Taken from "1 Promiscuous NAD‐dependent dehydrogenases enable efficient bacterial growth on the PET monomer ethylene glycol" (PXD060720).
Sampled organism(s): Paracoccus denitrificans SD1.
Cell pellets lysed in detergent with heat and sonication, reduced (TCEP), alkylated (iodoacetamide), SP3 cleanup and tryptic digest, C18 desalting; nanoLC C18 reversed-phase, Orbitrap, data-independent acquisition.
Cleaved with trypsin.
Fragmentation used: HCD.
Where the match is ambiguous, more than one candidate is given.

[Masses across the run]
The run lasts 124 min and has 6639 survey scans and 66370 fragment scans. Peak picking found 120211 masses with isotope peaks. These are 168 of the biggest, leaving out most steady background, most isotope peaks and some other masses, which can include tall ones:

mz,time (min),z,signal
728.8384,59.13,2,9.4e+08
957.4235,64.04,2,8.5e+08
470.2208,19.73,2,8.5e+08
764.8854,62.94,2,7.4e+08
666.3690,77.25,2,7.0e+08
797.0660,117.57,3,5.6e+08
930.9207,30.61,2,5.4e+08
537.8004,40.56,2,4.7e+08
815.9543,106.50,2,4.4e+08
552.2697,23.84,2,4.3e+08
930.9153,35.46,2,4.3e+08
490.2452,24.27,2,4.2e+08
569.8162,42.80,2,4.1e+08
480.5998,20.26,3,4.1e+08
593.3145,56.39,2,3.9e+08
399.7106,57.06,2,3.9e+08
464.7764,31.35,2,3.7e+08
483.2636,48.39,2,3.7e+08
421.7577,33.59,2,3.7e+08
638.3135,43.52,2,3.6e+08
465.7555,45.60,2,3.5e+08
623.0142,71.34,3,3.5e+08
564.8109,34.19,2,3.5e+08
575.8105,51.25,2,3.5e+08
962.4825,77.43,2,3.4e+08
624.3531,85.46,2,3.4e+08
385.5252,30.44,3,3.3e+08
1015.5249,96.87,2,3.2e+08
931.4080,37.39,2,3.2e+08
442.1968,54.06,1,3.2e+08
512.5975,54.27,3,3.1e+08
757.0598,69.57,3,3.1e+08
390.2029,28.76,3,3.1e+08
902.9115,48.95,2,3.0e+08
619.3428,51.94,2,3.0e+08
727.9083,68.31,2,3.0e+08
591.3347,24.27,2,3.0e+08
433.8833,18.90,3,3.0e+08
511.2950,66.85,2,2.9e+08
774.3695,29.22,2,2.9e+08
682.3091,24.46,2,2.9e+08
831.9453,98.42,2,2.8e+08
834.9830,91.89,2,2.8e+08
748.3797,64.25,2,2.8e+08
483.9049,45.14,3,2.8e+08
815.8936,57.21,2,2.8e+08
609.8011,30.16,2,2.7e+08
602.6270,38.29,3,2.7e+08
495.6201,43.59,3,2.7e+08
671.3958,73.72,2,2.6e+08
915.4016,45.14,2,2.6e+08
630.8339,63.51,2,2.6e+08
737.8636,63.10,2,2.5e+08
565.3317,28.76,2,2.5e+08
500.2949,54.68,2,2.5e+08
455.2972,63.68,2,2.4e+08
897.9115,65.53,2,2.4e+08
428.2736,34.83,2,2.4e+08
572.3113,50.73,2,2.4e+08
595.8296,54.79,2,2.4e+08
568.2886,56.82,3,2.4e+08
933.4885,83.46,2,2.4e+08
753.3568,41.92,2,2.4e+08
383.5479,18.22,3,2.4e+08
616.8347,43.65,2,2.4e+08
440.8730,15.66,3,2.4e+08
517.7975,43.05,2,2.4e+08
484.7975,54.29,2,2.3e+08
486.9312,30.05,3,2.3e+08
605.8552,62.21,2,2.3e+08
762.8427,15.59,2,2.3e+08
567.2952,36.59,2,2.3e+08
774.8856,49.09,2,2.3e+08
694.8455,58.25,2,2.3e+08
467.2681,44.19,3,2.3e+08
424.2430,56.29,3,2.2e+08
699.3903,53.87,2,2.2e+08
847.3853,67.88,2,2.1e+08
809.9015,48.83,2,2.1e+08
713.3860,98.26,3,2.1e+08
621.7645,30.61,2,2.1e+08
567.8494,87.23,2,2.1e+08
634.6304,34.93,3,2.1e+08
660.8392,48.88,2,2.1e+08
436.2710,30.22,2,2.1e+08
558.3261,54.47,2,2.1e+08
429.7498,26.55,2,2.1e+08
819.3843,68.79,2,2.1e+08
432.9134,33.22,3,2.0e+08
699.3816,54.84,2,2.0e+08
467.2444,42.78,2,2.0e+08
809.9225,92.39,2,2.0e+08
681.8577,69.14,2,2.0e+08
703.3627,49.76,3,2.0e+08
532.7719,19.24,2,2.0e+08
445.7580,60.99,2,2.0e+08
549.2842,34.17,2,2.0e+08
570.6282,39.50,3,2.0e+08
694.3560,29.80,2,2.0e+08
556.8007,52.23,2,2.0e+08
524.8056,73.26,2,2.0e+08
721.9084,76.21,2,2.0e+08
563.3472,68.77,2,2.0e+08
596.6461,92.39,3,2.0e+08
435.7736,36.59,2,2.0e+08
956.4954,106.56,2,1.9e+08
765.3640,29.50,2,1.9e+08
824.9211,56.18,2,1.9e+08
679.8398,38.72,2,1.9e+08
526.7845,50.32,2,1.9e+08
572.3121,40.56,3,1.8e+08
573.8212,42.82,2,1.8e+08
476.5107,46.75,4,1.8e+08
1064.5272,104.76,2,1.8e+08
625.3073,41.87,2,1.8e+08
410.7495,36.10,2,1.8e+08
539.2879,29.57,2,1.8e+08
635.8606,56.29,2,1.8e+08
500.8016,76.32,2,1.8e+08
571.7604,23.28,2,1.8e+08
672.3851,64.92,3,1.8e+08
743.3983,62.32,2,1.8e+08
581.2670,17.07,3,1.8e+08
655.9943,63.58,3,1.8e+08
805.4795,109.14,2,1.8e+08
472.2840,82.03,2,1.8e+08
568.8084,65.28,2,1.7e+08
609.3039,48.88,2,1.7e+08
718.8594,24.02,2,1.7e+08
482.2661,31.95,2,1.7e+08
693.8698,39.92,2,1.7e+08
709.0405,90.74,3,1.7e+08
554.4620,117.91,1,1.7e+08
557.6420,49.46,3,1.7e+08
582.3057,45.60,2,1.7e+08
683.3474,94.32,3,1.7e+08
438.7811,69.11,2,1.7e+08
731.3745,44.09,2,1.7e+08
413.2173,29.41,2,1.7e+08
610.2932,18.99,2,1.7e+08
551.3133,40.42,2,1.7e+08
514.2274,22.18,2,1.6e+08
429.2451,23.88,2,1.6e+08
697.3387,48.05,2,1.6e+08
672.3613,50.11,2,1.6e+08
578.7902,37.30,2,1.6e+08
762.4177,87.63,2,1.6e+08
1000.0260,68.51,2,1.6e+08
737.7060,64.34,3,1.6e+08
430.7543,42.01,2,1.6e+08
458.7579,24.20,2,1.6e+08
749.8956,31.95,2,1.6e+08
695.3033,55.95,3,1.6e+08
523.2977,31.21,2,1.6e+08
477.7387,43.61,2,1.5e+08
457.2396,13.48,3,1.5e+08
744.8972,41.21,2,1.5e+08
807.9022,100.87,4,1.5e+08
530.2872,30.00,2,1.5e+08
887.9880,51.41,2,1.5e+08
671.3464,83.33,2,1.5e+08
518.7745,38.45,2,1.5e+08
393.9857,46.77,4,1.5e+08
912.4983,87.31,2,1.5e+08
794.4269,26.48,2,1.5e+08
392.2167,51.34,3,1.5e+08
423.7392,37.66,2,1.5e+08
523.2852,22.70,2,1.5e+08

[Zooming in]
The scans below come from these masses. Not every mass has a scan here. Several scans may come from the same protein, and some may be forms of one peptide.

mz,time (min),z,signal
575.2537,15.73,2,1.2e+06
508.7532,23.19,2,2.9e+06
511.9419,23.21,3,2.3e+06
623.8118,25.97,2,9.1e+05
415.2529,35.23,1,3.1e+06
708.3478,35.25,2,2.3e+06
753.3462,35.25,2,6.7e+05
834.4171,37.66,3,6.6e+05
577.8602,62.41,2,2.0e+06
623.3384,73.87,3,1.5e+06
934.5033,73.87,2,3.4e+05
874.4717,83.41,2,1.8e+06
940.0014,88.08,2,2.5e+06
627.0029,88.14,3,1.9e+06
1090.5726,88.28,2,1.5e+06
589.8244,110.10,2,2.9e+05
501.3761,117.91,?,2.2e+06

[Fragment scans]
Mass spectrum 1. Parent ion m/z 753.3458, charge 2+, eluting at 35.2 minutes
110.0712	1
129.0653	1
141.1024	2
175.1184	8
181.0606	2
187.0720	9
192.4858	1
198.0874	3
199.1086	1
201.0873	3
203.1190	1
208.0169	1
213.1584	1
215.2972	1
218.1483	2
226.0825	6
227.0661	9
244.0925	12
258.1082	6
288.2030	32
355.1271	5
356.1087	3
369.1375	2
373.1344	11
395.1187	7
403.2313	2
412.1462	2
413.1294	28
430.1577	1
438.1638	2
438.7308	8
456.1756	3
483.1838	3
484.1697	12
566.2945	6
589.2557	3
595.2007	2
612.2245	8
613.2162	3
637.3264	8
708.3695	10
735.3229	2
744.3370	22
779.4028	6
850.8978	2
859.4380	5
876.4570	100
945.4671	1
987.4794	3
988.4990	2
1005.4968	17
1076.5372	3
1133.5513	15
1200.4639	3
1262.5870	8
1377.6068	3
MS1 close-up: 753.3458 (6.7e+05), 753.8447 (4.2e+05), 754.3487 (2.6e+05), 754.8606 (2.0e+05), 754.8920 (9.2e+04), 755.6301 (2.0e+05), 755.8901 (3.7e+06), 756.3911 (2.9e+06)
ID: QDEGAEPAAAYDLR [confident]
Source protein: Putative cytochrome c-type biogenesis protein, CycH (Pden_0511, A1AZC9)
Explained peaks: 129.07 = int(GA); 175.12 = y1+; 187.07 = int(EG); 201.09 = int(AE); 226.08 = b2-H2O+; 227.07 = b2-NH3+; 244.09 = b2+; 258.11 = int(EGA); 288.20 = y2+; 355.13 = b3-H2O+; 356.11 = b3-NH3+; 373.13 = b3+; 403.23 = y3+; 412.15 = b4-H2O+; 413.13 = b4-NH3+; 430.16 = b4+; 438.73 = y8++; 483.18 = b5-H2O+; 484.17 = b5-NH3+; 566.29 = y4+; 612.22 = b6-H2O+; 613.22 = b6-NH3+; 637.33 = y5+; 708.37 = y6+; 744.34 = parent-H2O++; 779.40 = y7+; 859.44 = y8-NH3+; 876.46 = y8+; 987.48 = y9-H2O+; 1005.50 = y9+; 1076.54 = y10+; 1133.55 = y11+; 1200.46 = b12-H2O+; 1262.59 = y12+; 1377.61 = y13+

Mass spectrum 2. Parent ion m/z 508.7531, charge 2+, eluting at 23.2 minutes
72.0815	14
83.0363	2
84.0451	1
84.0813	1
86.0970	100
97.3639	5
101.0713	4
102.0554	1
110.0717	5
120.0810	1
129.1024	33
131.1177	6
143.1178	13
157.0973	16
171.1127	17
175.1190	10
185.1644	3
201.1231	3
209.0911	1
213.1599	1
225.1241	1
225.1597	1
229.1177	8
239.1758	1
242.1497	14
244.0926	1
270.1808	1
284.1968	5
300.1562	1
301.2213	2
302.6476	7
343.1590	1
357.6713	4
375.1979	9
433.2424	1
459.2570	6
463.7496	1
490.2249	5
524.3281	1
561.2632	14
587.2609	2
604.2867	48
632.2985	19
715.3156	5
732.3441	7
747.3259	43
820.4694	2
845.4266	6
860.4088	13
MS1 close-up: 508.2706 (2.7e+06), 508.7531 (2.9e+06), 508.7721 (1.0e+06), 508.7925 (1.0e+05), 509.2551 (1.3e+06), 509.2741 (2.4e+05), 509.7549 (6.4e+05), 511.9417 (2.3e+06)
ID: GVIDAADAER [confident]
Source protein: Putative cytochrome c-type biogenesis protein, CycH (Pden_0511, A1AZC9)
Explained peaks: 72.08 = imm V; 84.05 = imm E-H2O; 86.10 = imm L/I; 102.06 = imm E; 129.10 = a2+; 157.10 = b2+; 175.12 = y1+; 185.16 = int(VI-CO); 201.12 = int(ID-CO); 213.16 = int(VI); 229.12 = int(ID); 270.18 = b3+; 300.16 = int(IDA); 375.20 = y3+; 490.22 = y4+; 561.26 = y5+; 632.30 = y6+; 747.33 = y7+; 860.41 = y8+
Likely co-fragmented peptide: AVIQPGGSMR [z=2] - 171.11 = b2+; 284.20 = b3+; 604.29 = y6+; 732.34 = y7+; 845.43 = y8+

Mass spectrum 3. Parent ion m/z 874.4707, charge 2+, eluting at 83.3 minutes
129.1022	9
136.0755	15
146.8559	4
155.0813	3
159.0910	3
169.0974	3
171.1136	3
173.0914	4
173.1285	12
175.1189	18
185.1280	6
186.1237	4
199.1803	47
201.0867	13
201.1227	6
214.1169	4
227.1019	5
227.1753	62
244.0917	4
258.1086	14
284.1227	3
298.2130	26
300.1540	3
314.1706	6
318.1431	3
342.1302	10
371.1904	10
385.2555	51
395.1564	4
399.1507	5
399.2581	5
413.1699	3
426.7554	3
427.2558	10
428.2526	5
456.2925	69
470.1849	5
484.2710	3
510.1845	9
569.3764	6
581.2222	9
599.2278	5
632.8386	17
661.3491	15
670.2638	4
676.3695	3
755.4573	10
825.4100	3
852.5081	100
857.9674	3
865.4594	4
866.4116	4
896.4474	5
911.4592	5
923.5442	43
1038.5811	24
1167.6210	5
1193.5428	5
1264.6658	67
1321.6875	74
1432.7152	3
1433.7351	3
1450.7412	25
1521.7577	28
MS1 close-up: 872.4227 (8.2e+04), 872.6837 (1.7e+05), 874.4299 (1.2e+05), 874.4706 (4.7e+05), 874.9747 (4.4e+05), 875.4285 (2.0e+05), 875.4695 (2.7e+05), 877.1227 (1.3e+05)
ID: LLAEGPEDAPWIAPIR [confident]
Source protein: Putative cytochrome c-type biogenesis protein, CycH (Pden_0511, A1AZC9)
Explained peaks: 155.08 = int(GP); 159.09 = imm W; 169.10 = int(AP); 173.09 = int(AE-CO); 175.12 = y1+; 185.13 = int(LA); 199.18 = a2+; 201.09 = int(AE); 227.10 = int(PE); 227.18 = b2+; 258.11 = int(AEG); 284.12 = int(EGP); 298.21 = b3+; 314.17 = int(LAE); 342.13 = int(PED); 371.19 = int(LAEG); 385.26 = y3+; 399.15 = int(GPED); 399.26 = a4+; 413.17 = int(EGPE); 427.26 = b4+; 456.29 = y4+; 484.27 = b5+; 569.38 = y5+; 632.84 = y11++; 661.35 = y12++; 755.46 = y6+; 852.51 = y7+; 865.46 = parent-H2O++; 923.54 = y8+; 1038.58 = y9+; 1167.62 = y10+; 1264.67 = y11+; 1321.69 = y12+; 1432.72 = y13-H2O+; 1450.74 = y13+; 1521.76 = y14+

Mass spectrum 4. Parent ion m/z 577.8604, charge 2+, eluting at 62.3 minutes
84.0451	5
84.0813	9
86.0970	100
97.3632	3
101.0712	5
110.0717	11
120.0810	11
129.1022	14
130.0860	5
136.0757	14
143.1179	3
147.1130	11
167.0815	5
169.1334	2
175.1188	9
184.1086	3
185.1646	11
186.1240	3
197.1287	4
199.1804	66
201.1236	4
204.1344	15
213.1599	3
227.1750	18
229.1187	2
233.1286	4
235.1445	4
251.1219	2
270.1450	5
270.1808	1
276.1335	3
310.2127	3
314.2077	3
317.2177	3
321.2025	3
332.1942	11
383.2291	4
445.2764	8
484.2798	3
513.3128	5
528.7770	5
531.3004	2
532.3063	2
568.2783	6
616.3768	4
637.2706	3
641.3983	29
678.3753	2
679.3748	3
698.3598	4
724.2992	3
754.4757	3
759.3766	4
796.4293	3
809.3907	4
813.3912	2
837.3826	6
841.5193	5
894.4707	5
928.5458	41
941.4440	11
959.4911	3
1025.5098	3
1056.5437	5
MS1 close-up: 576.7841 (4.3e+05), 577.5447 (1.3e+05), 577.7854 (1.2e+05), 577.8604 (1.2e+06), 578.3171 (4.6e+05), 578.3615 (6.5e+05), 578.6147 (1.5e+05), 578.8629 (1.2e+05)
ID: LISSLPVIGQK [fairly confident]
Source protein: Putative cytochrome c-type biogenesis protein, CycH (Pden_0511, A1AZC9)
Explained peaks: 84.05 = imm Q-NH3; 84.08 = imm K-NH3; 86.10 = imm L/I; 101.07 = imm Q; 129.10 = y1-H2O+; 130.09 = y1-NH3+; 147.11 = y1+; 169.13 = int(PV-CO); 185.16 = int(VI-CO); 197.13 = int(PV); 199.18 = a2+; 201.12 = int(IS); 213.16 = int(VI); 227.18 = b2+; 270.18 = int(VIG); 310.21 = int(LPV); 314.21 = b3+; 321.20 = y6++; 332.19 = y3+; 383.23 = b4-H2O+; 445.28 = y4+; 641.40 = y6+; 754.48 = y7+; 841.52 = y8+; 928.55 = y9+

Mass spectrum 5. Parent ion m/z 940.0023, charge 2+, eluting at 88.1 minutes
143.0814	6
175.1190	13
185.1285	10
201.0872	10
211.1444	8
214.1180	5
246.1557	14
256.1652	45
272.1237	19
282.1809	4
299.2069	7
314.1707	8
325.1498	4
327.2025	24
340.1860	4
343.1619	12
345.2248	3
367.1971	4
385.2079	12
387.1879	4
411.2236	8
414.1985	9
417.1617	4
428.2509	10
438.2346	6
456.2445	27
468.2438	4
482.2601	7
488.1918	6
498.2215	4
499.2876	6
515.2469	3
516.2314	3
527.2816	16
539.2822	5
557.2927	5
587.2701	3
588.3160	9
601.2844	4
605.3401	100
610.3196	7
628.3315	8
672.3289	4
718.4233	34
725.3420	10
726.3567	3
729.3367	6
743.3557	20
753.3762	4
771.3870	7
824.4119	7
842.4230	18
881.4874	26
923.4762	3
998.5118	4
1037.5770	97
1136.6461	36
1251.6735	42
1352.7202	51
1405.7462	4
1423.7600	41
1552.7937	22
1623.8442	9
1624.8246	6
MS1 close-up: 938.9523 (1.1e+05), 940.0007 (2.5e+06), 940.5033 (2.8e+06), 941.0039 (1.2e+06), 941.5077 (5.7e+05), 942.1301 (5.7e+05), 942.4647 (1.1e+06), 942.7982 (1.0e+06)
ID: AALAEATDVVGYIPYVAR [confident]
Source protein: Precorrin-3 methyltransferase (Pden_2536, A1B529)
Explained peaks: 143.08 = b2+; 175.12 = y1+; 185.13 = int(AL); 201.09 = int(AE); 211.14 = int(IP); 246.16 = y2+; 256.17 = b3+; 272.12 = int(AEA); 299.21 = a4+; 314.17 = int(LAE); 327.20 = b4+; 345.22 = y3+; 385.21 = int(ALAE); 387.19 = int(ATDV); 417.16 = int(EATD); 428.25 = a5+; 438.23 = b5-H2O+; 456.24 = b5+; 499.29 = a6+; 527.28 = b6+; 588.32 = y5-NH3+; 605.34 = y5+; 610.32 = b7-H2O+; 628.33 = b7+; 718.42 = y6+; 725.34 = b8-H2O+; 743.36 = b8+; 824.41 = b9-H2O+; 842.42 = b9+; 881.49 = y7+; 923.48 = b10-H2O+; 998.51 = b11+; 1037.58 = y9+; 1136.65 = y10+; 1251.67 = y11+; 1352.72 = y12+; 1405.75 = y13-H2O+; 1423.76 = y13+; 1552.79 = y14+; 1623.84 = y15+

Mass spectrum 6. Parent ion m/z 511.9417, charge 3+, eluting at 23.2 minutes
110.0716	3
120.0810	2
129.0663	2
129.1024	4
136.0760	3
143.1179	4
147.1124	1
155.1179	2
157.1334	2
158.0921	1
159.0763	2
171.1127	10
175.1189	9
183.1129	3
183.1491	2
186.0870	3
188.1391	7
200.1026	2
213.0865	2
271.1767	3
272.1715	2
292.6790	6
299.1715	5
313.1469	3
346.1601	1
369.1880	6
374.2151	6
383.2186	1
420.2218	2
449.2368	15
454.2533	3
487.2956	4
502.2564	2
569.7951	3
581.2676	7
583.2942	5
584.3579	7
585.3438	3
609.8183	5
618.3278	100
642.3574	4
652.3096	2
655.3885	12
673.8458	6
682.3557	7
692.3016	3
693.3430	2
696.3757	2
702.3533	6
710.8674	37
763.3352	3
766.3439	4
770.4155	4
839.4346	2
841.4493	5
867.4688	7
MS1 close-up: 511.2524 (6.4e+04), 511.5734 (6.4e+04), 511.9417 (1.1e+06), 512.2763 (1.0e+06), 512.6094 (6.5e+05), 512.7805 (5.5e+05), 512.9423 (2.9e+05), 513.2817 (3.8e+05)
ID: LGQPDRPDAPIAQR [confident]
Source protein: Putative cytochrome c-type biogenesis protein, CycH (Pden_0511, A1AZC9)
Explained peaks: 143.12 = a2+; 158.09 = y1-NH3+; 171.11 = b2+; 175.12 = y1+; 186.09 = int(GQ); 200.10 = int(AQ); 213.09 = int(PD); 271.18 = a3+; 292.68 = y5++; 299.17 = b3+; 369.19 = int(PDR); 374.22 = y3+; 487.30 = y4+; 581.27 = int(PDRPD); 609.82 = y11-NH3++; 618.33 = y11++; 655.39 = y6+; 673.85 = y12-NH3++; 682.36 = y12++; 702.35 = y13-NH3++; 710.87 = y13++; 770.42 = y7+; 867.47 = y8+

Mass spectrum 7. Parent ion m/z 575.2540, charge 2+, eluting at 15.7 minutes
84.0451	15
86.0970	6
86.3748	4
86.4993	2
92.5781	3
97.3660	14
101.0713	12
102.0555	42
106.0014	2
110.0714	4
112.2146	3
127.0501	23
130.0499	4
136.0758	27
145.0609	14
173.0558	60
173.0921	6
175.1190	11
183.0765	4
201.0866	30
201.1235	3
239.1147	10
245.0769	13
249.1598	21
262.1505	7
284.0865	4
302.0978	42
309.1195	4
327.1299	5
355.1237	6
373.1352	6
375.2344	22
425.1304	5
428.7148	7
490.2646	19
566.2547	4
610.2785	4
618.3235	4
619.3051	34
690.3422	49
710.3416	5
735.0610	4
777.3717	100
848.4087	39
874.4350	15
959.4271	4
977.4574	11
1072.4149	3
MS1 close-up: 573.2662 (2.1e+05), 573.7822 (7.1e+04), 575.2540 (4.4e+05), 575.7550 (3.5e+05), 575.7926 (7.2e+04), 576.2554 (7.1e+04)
ID: GDEASAEDLSR [confident]
Source protein: Putative cytochrome c-type biogenesis protein, CycH (Pden_0511, A1AZC9)
Explained peaks: 84.05 = imm E-H2O; 86.10 = imm L/I; 102.06 = imm E; 145.06 = a2+; 173.06 = b2+; 173.09 = int(EA-CO); 175.12 = y1+; 183.08 = int(EA-H2O); 201.09 = int(EA); 201.12 = int(LS); 245.08 = int(DE); 262.15 = y2+; 284.09 = b3-H2O+; 302.10 = b3+; 355.12 = b4-H2O+; 373.14 = b4+; 375.23 = y3+; 490.26 = y4+; 566.25 = parent-H2O++; 619.31 = y5+; 690.34 = y6+; 777.37 = y7+; 848.41 = y8+; 977.46 = y9+

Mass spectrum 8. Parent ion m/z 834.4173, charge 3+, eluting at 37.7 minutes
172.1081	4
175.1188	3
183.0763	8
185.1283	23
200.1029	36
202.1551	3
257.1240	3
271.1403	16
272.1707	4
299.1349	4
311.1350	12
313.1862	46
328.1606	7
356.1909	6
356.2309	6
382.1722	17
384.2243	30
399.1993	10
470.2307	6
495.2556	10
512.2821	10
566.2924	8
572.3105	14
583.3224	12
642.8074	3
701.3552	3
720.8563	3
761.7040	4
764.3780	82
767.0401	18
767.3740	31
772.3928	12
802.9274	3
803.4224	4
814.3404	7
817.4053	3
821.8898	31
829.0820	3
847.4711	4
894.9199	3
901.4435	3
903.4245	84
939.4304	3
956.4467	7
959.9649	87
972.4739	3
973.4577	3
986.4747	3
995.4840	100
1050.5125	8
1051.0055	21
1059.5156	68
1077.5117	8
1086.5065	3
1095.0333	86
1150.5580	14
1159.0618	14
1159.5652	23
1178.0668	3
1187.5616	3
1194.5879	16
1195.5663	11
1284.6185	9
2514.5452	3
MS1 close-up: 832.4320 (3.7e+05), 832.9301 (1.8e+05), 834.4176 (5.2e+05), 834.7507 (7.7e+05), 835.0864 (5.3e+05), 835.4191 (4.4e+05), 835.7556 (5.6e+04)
ID: IAQAQALYDSRPSQAEAEAQTPR [confident]
Source protein: Putative cytochrome c-type biogenesis protein, CycH (Pden_0511, A1AZC9)
Explained peaks: 172.11 = int(AQ-CO); 175.12 = y1+; 185.13 = b2+; 200.10 = int(AQ); 271.14 = int(AQA); 272.17 = y2+; 313.19 = b3+; 328.16 = int(QAQ); 356.19 = y3-NH3+; 356.23 = a4+; 384.22 = b4+; 399.20 = int(AQAQ); 495.26 = b5-NH3+; 512.28 = b5+; 566.29 = b6-NH3+; 572.31 = y5+; 583.32 = b6+; 642.81 = y12++; 701.36 = y6+; 720.86 = y13++; 764.38 = y14++; 772.39 = y7+; 821.89 = y15++; 894.92 = y16-NH3++; 901.44 = y8+; 903.42 = y16++; 959.96 = y17++; 972.47 = y9+; 986.47 = y18-H2O++; 995.48 = y18++; 1050.51 = y19-H2O++; 1051.01 = y19-NH3++; 1059.52 = y19++; 1086.51 = y20-NH3++; 1095.03 = y20++; 1150.56 = y21-NH3++; 1159.06 = y21++; 1159.57 = y21++ isotope; 1187.56 = y11+; 1194.59 = y22++; 1284.62 = y12+

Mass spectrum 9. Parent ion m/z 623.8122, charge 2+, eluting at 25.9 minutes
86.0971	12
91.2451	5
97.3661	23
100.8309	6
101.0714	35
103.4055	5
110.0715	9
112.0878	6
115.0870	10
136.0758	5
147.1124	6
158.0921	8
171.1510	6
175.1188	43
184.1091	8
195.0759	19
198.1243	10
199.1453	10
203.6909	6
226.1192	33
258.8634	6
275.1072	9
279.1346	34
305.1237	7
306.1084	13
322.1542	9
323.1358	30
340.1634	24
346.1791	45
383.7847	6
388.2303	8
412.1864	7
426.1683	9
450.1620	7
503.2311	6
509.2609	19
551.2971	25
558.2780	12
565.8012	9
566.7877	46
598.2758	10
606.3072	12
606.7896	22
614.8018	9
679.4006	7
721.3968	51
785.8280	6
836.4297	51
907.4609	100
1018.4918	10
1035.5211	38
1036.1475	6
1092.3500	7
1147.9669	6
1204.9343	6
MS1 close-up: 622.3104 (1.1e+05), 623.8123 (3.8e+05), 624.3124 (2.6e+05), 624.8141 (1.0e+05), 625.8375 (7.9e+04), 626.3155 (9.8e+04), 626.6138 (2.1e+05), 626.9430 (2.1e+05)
ID: NPQADVAYNVR [confident]
Source protein: NADPH-dependent 7-cyano-7-deazaguanine reductase (queF, A1B9Q2)
Explained peaks: 101.07 = imm Q; 112.09 = imm R-NH3; 136.08 = imm Y; 158.09 = y1-NH3+; 175.12 = y1+; 184.11 = a2+; 195.08 = b2-NH3+; 198.12 = int(PQ-CO); 226.12 = int(PQ); 322.15 = b3-H2O+; 323.14 = b3-NH3+; 340.16 = b3+; 388.23 = y3+; 509.26 = y9-H2O++; 551.30 = y4+; 558.28 = y10-NH3++; 566.79 = y10++; 614.80 = parent-H2O++; 721.40 = y6+; 836.43 = y7+; 907.46 = y8+; 1018.49 = y9-NH3+; 1035.52 = y9+

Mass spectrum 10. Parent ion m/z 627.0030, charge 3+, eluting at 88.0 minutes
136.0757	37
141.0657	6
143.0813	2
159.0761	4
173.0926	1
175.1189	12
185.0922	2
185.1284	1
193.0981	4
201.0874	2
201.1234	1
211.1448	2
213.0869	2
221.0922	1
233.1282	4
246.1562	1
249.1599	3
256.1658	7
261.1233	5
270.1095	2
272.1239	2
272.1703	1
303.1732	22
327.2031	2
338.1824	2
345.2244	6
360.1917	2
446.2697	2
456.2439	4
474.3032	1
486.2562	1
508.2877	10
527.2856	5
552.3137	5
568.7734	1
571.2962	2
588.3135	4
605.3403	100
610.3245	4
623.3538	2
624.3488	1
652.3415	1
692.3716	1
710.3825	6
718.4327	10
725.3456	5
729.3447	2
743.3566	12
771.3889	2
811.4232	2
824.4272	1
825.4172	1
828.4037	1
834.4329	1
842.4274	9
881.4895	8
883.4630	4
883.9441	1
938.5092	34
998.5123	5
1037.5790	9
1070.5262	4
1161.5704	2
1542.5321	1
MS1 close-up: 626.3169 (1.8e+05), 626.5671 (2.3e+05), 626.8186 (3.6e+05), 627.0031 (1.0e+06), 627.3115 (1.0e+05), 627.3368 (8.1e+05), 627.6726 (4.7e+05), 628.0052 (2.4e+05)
The same neutral mass as scan 5, at another charge and at about the same time. The peaks in common include scan 5's b9+, b11+, y1+, y2+, y3+, y5+, y7+ and y9+.
ID: AALAEATDVVGYIPYVAR [confident]
Source protein: Precorrin-3 methyltransferase (Pden_2536, A1B529)
Explained peaks: 136.08 = imm Y; 143.08 = b2+; 173.09 = int(AT); 175.12 = y1+; 185.13 = int(AL); 193.10 = int(GY-CO); 201.09 = int(AE); 211.14 = int(IP); 221.09 = int(GY); 233.13 = int(PY-CO); 246.16 = y2+; 256.17 = b3+; 261.12 = int(PY); 272.12 = int(AEA); 303.17 = y5++; 327.20 = b4+; 345.22 = y3+; 360.19 = int(PYV); 456.24 = b5+; 508.29 = y4+; 527.29 = b6+; 588.31 = y5-NH3+; 605.34 = y5+; 610.32 = b7-H2O+; 725.35 = b8-H2O+; 743.36 = b8+; 842.43 = b9+; 881.49 = y7+; 938.51 = y8+; 998.51 = b11+; 1037.58 = y9+; 1161.57 = b12+
Likely co-fragmented peptide: ADPDGYTVLLHHIGMATSATLYR [z=4] - 338.18 = y2+; 552.31 = y4+; 623.35 = y5+; 710.38 = y6+; 1070.53 = y10+

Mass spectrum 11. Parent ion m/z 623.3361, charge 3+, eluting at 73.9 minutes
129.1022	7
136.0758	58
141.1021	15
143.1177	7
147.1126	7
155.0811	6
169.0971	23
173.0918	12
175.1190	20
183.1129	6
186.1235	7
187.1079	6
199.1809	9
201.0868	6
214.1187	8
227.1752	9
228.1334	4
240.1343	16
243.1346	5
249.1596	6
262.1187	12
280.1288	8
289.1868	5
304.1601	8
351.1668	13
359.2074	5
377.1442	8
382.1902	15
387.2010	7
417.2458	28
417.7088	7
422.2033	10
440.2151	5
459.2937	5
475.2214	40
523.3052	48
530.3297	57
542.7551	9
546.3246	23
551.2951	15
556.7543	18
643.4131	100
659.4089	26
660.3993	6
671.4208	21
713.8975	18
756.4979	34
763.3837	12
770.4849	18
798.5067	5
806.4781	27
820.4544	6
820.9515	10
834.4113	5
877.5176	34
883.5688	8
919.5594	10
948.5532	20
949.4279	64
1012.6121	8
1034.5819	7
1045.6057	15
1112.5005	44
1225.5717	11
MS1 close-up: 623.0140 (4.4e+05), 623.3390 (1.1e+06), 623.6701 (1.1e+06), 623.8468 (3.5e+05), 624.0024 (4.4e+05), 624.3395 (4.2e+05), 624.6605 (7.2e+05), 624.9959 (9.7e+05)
ID: PARPEPDADYILLIER [confident]
Source protein: Putative cytochrome c-type biogenesis protein, CycH (Pden_0511, A1AZC9)
Explained peaks: 136.08 = imm Y; 141.10 = a2+; 169.10 = b2+; 175.12 = y1+; 199.18 = int(IL-CO); 227.18 = int(IL); 243.13 = int(IE); 304.16 = y2+; 382.19 = b7++; 417.25 = y3+; 417.71 = b8++; 475.22 = b9++; 530.33 = y4+; 551.30 = b5+; 556.75 = b10++; 643.41 = y5+; 756.50 = y6+; 834.41 = b8+; 919.56 = y7+; 1034.58 = y8+; 1112.50 = b10+

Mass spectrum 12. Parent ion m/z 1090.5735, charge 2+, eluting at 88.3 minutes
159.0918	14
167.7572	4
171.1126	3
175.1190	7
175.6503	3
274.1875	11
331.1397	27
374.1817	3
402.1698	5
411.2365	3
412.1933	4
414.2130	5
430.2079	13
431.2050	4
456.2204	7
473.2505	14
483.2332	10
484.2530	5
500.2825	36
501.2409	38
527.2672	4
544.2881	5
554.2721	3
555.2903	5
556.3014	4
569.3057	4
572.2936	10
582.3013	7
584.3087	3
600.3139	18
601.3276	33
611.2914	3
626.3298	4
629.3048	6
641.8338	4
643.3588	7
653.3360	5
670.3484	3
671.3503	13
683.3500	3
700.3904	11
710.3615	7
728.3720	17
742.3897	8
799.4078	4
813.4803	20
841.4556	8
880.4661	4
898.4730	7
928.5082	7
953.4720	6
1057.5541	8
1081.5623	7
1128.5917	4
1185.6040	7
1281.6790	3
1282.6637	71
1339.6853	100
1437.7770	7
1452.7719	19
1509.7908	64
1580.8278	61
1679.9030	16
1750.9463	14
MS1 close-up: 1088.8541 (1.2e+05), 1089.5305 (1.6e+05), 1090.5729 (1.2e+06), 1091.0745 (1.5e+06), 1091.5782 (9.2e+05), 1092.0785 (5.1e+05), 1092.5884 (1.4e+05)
ID: SGWVAVAGLGPGAEDLVTPEVR [confident]
Source protein: Precorrin-3 methyltransferase (Pden_2536, A1B529)
Explained peaks: 159.09 = imm W; 171.11 = int(VA); 175.12 = y1+; 274.19 = y2+; 331.14 = b3+; 412.19 = b4-H2O+; 414.21 = int(GWVA); 430.21 = b4+; 473.25 = a5+; 483.23 = b5-H2O+; 500.28 = y4+; 501.24 = b5+; 582.30 = b6-H2O+; 584.31 = y5-NH3+; 600.31 = b6+; 601.33 = y5+; 641.83 = y12++; 643.36 = a7+; 653.34 = b7-H2O+; 670.35 = y13++; 671.35 = b7+; 710.36 = b8-H2O+; 728.37 = b8+; 813.48 = y7+; 841.46 = b9+; 880.47 = b10-H2O+; 898.47 = b10+; 928.51 = y8+; 1057.55 = y9+; 1081.56 = parent-H2O++; 1128.59 = y10+; 1185.60 = y11+; 1282.66 = y12+; 1339.69 = y13+; 1452.77 = y14+; 1509.79 = y15+; 1580.83 = y16+; 1679.90 = y17+; 1750.95 = y18+

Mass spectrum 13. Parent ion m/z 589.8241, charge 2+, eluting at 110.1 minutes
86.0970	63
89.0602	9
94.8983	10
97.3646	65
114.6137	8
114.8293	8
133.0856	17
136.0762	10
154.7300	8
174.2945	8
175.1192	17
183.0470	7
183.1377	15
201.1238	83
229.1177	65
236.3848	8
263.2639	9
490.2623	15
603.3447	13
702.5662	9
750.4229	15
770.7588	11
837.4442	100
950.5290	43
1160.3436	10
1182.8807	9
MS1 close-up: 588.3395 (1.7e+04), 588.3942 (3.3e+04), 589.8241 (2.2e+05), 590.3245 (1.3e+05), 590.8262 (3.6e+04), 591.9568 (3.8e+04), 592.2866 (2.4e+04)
ID: DLLSFLLSDR [confident]
Source protein: GCN5-related N-acetyltransferase (Pden_4965, A1BBY1)
Explained peaks: 86.10 = imm L/I; 175.12 = y1+; 201.12 = a2+; 229.12 = b2+; 490.26 = y4+; 603.34 = y5+; 837.44 = y7+; 950.53 = y8+

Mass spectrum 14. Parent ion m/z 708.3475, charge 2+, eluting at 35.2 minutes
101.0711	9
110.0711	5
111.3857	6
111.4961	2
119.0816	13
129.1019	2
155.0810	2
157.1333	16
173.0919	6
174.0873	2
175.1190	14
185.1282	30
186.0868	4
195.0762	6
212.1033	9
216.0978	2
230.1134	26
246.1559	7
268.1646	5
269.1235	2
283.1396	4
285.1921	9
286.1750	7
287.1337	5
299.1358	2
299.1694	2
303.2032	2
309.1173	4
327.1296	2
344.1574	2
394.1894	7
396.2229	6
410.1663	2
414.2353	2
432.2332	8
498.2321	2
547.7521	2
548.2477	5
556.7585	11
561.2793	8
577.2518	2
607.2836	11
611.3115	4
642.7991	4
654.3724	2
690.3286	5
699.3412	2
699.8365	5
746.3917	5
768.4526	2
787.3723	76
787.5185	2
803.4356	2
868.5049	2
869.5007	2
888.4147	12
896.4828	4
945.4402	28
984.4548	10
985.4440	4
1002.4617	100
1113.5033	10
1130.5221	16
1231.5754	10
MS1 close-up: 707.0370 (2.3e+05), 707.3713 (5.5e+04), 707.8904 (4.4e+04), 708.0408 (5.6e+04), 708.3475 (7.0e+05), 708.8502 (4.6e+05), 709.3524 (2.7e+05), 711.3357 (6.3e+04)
ID: LATQGGTPEEWAR [confident]
Source protein: Putative cytochrome c-type biogenesis protein, CycH (Pden_0511, A1AZC9)
Explained peaks: 101.07 = imm Q; 155.08 = int(AT-H2O); 157.13 = a2+; 173.09 = int(AT); 175.12 = y1+; 185.13 = b2+; 186.09 = int(QG); 212.10 = int(TQ-H2O); 216.10 = int(GGT); 230.11 = int(TQ); 246.16 = y2+; 268.16 = b3-H2O+; 269.12 = int(TQG-H2O); 286.18 = b3+; 287.13 = int(TQG); 344.16 = int(TQGG); 394.19 = y6++; 396.22 = b4-H2O+; 414.24 = b4+; 432.23 = y3+; 556.76 = y10-H2O++; 561.28 = y4+; 607.28 = y11-H2O++; 611.31 = b7-H2O+; 642.80 = y12-H2O++; 690.33 = y5+; 699.34 = parent-H2O++; 699.84 = parent-NH3++; 787.37 = y6+; 888.41 = y7+; 945.44 = y8+; 984.45 = b10+; 985.44 = y9-NH3+; 1002.46 = y9+; 1113.50 = y10-NH3+; 1130.52 = y10+; 1231.58 = y11+

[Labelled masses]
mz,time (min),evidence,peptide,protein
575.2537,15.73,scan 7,GDEASAEDLSR,"Putative cytochrome c-type biogenesis protein, CycH (A1AZC9)"
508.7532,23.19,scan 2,GVIDAADAER,"Putative cytochrome c-type biogenesis protein, CycH (A1AZC9)"
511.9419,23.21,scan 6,LGQPDRPDAPIAQR,"Putative cytochrome c-type biogenesis protein, CycH (A1AZC9)"
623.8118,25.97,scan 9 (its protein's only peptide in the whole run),NPQADVAYNVR,queF (rests on one peptide)
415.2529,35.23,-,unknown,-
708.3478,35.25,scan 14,LATQGGTPEEWAR,"Putative cytochrome c-type biogenesis protein, CycH (A1AZC9)"
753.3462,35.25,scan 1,QDEGAEPAAAYDLR,"Putative cytochrome c-type biogenesis protein, CycH (A1AZC9)"
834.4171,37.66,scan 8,IAQAQALYDSRPSQAEAEAQTPR,"Putative cytochrome c-type biogenesis protein, CycH (A1AZC9)"
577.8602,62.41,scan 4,LISSLPVIGQK,"Putative cytochrome c-type biogenesis protein, CycH (A1AZC9)"
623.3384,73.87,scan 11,PARPEPDADYILLIER,"Putative cytochrome c-type biogenesis protein, CycH (A1AZC9)"
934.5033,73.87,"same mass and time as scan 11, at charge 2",PARPEPDADYILLIER,"Putative cytochrome c-type biogenesis protein, CycH (A1AZC9)"
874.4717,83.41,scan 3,LLAEGPEDAPWIAPIR,"Putative cytochrome c-type biogenesis protein, CycH (A1AZC9)"
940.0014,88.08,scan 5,AALAEATDVVGYIPYVAR,Precorrin-3 methyltransferase (A1B529)
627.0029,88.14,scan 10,AALAEATDVVGYIPYVAR,Precorrin-3 methyltransferase (A1B529)
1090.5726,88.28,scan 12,SGWVAVAGLGPGAEDLVTPEVR,Precorrin-3 methyltransferase (A1B529)
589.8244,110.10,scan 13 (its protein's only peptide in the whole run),DLLSFLLSDR,GCN5-related N-acetyltransferase (A1BBY1) (rests on one peptide)
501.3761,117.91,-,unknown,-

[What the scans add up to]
- Scans 1, 2, 3, 4, 6, 7, 8, 11 and 14: 9 peptides of Putative cytochrome c-type biogenesis protein, CycH (Pden_0511, A1AZC9). These scans cover residues 25-38, 54-63, 112-164, 207-217, 275-290 and 358-381 of its 415 residues.
- Scans 5, 10 and 12: 2 peptides of Precorrin-3 methyltransferase (Pden_2536, A1B529). These scans cover residues 2-41 of its 242 residues.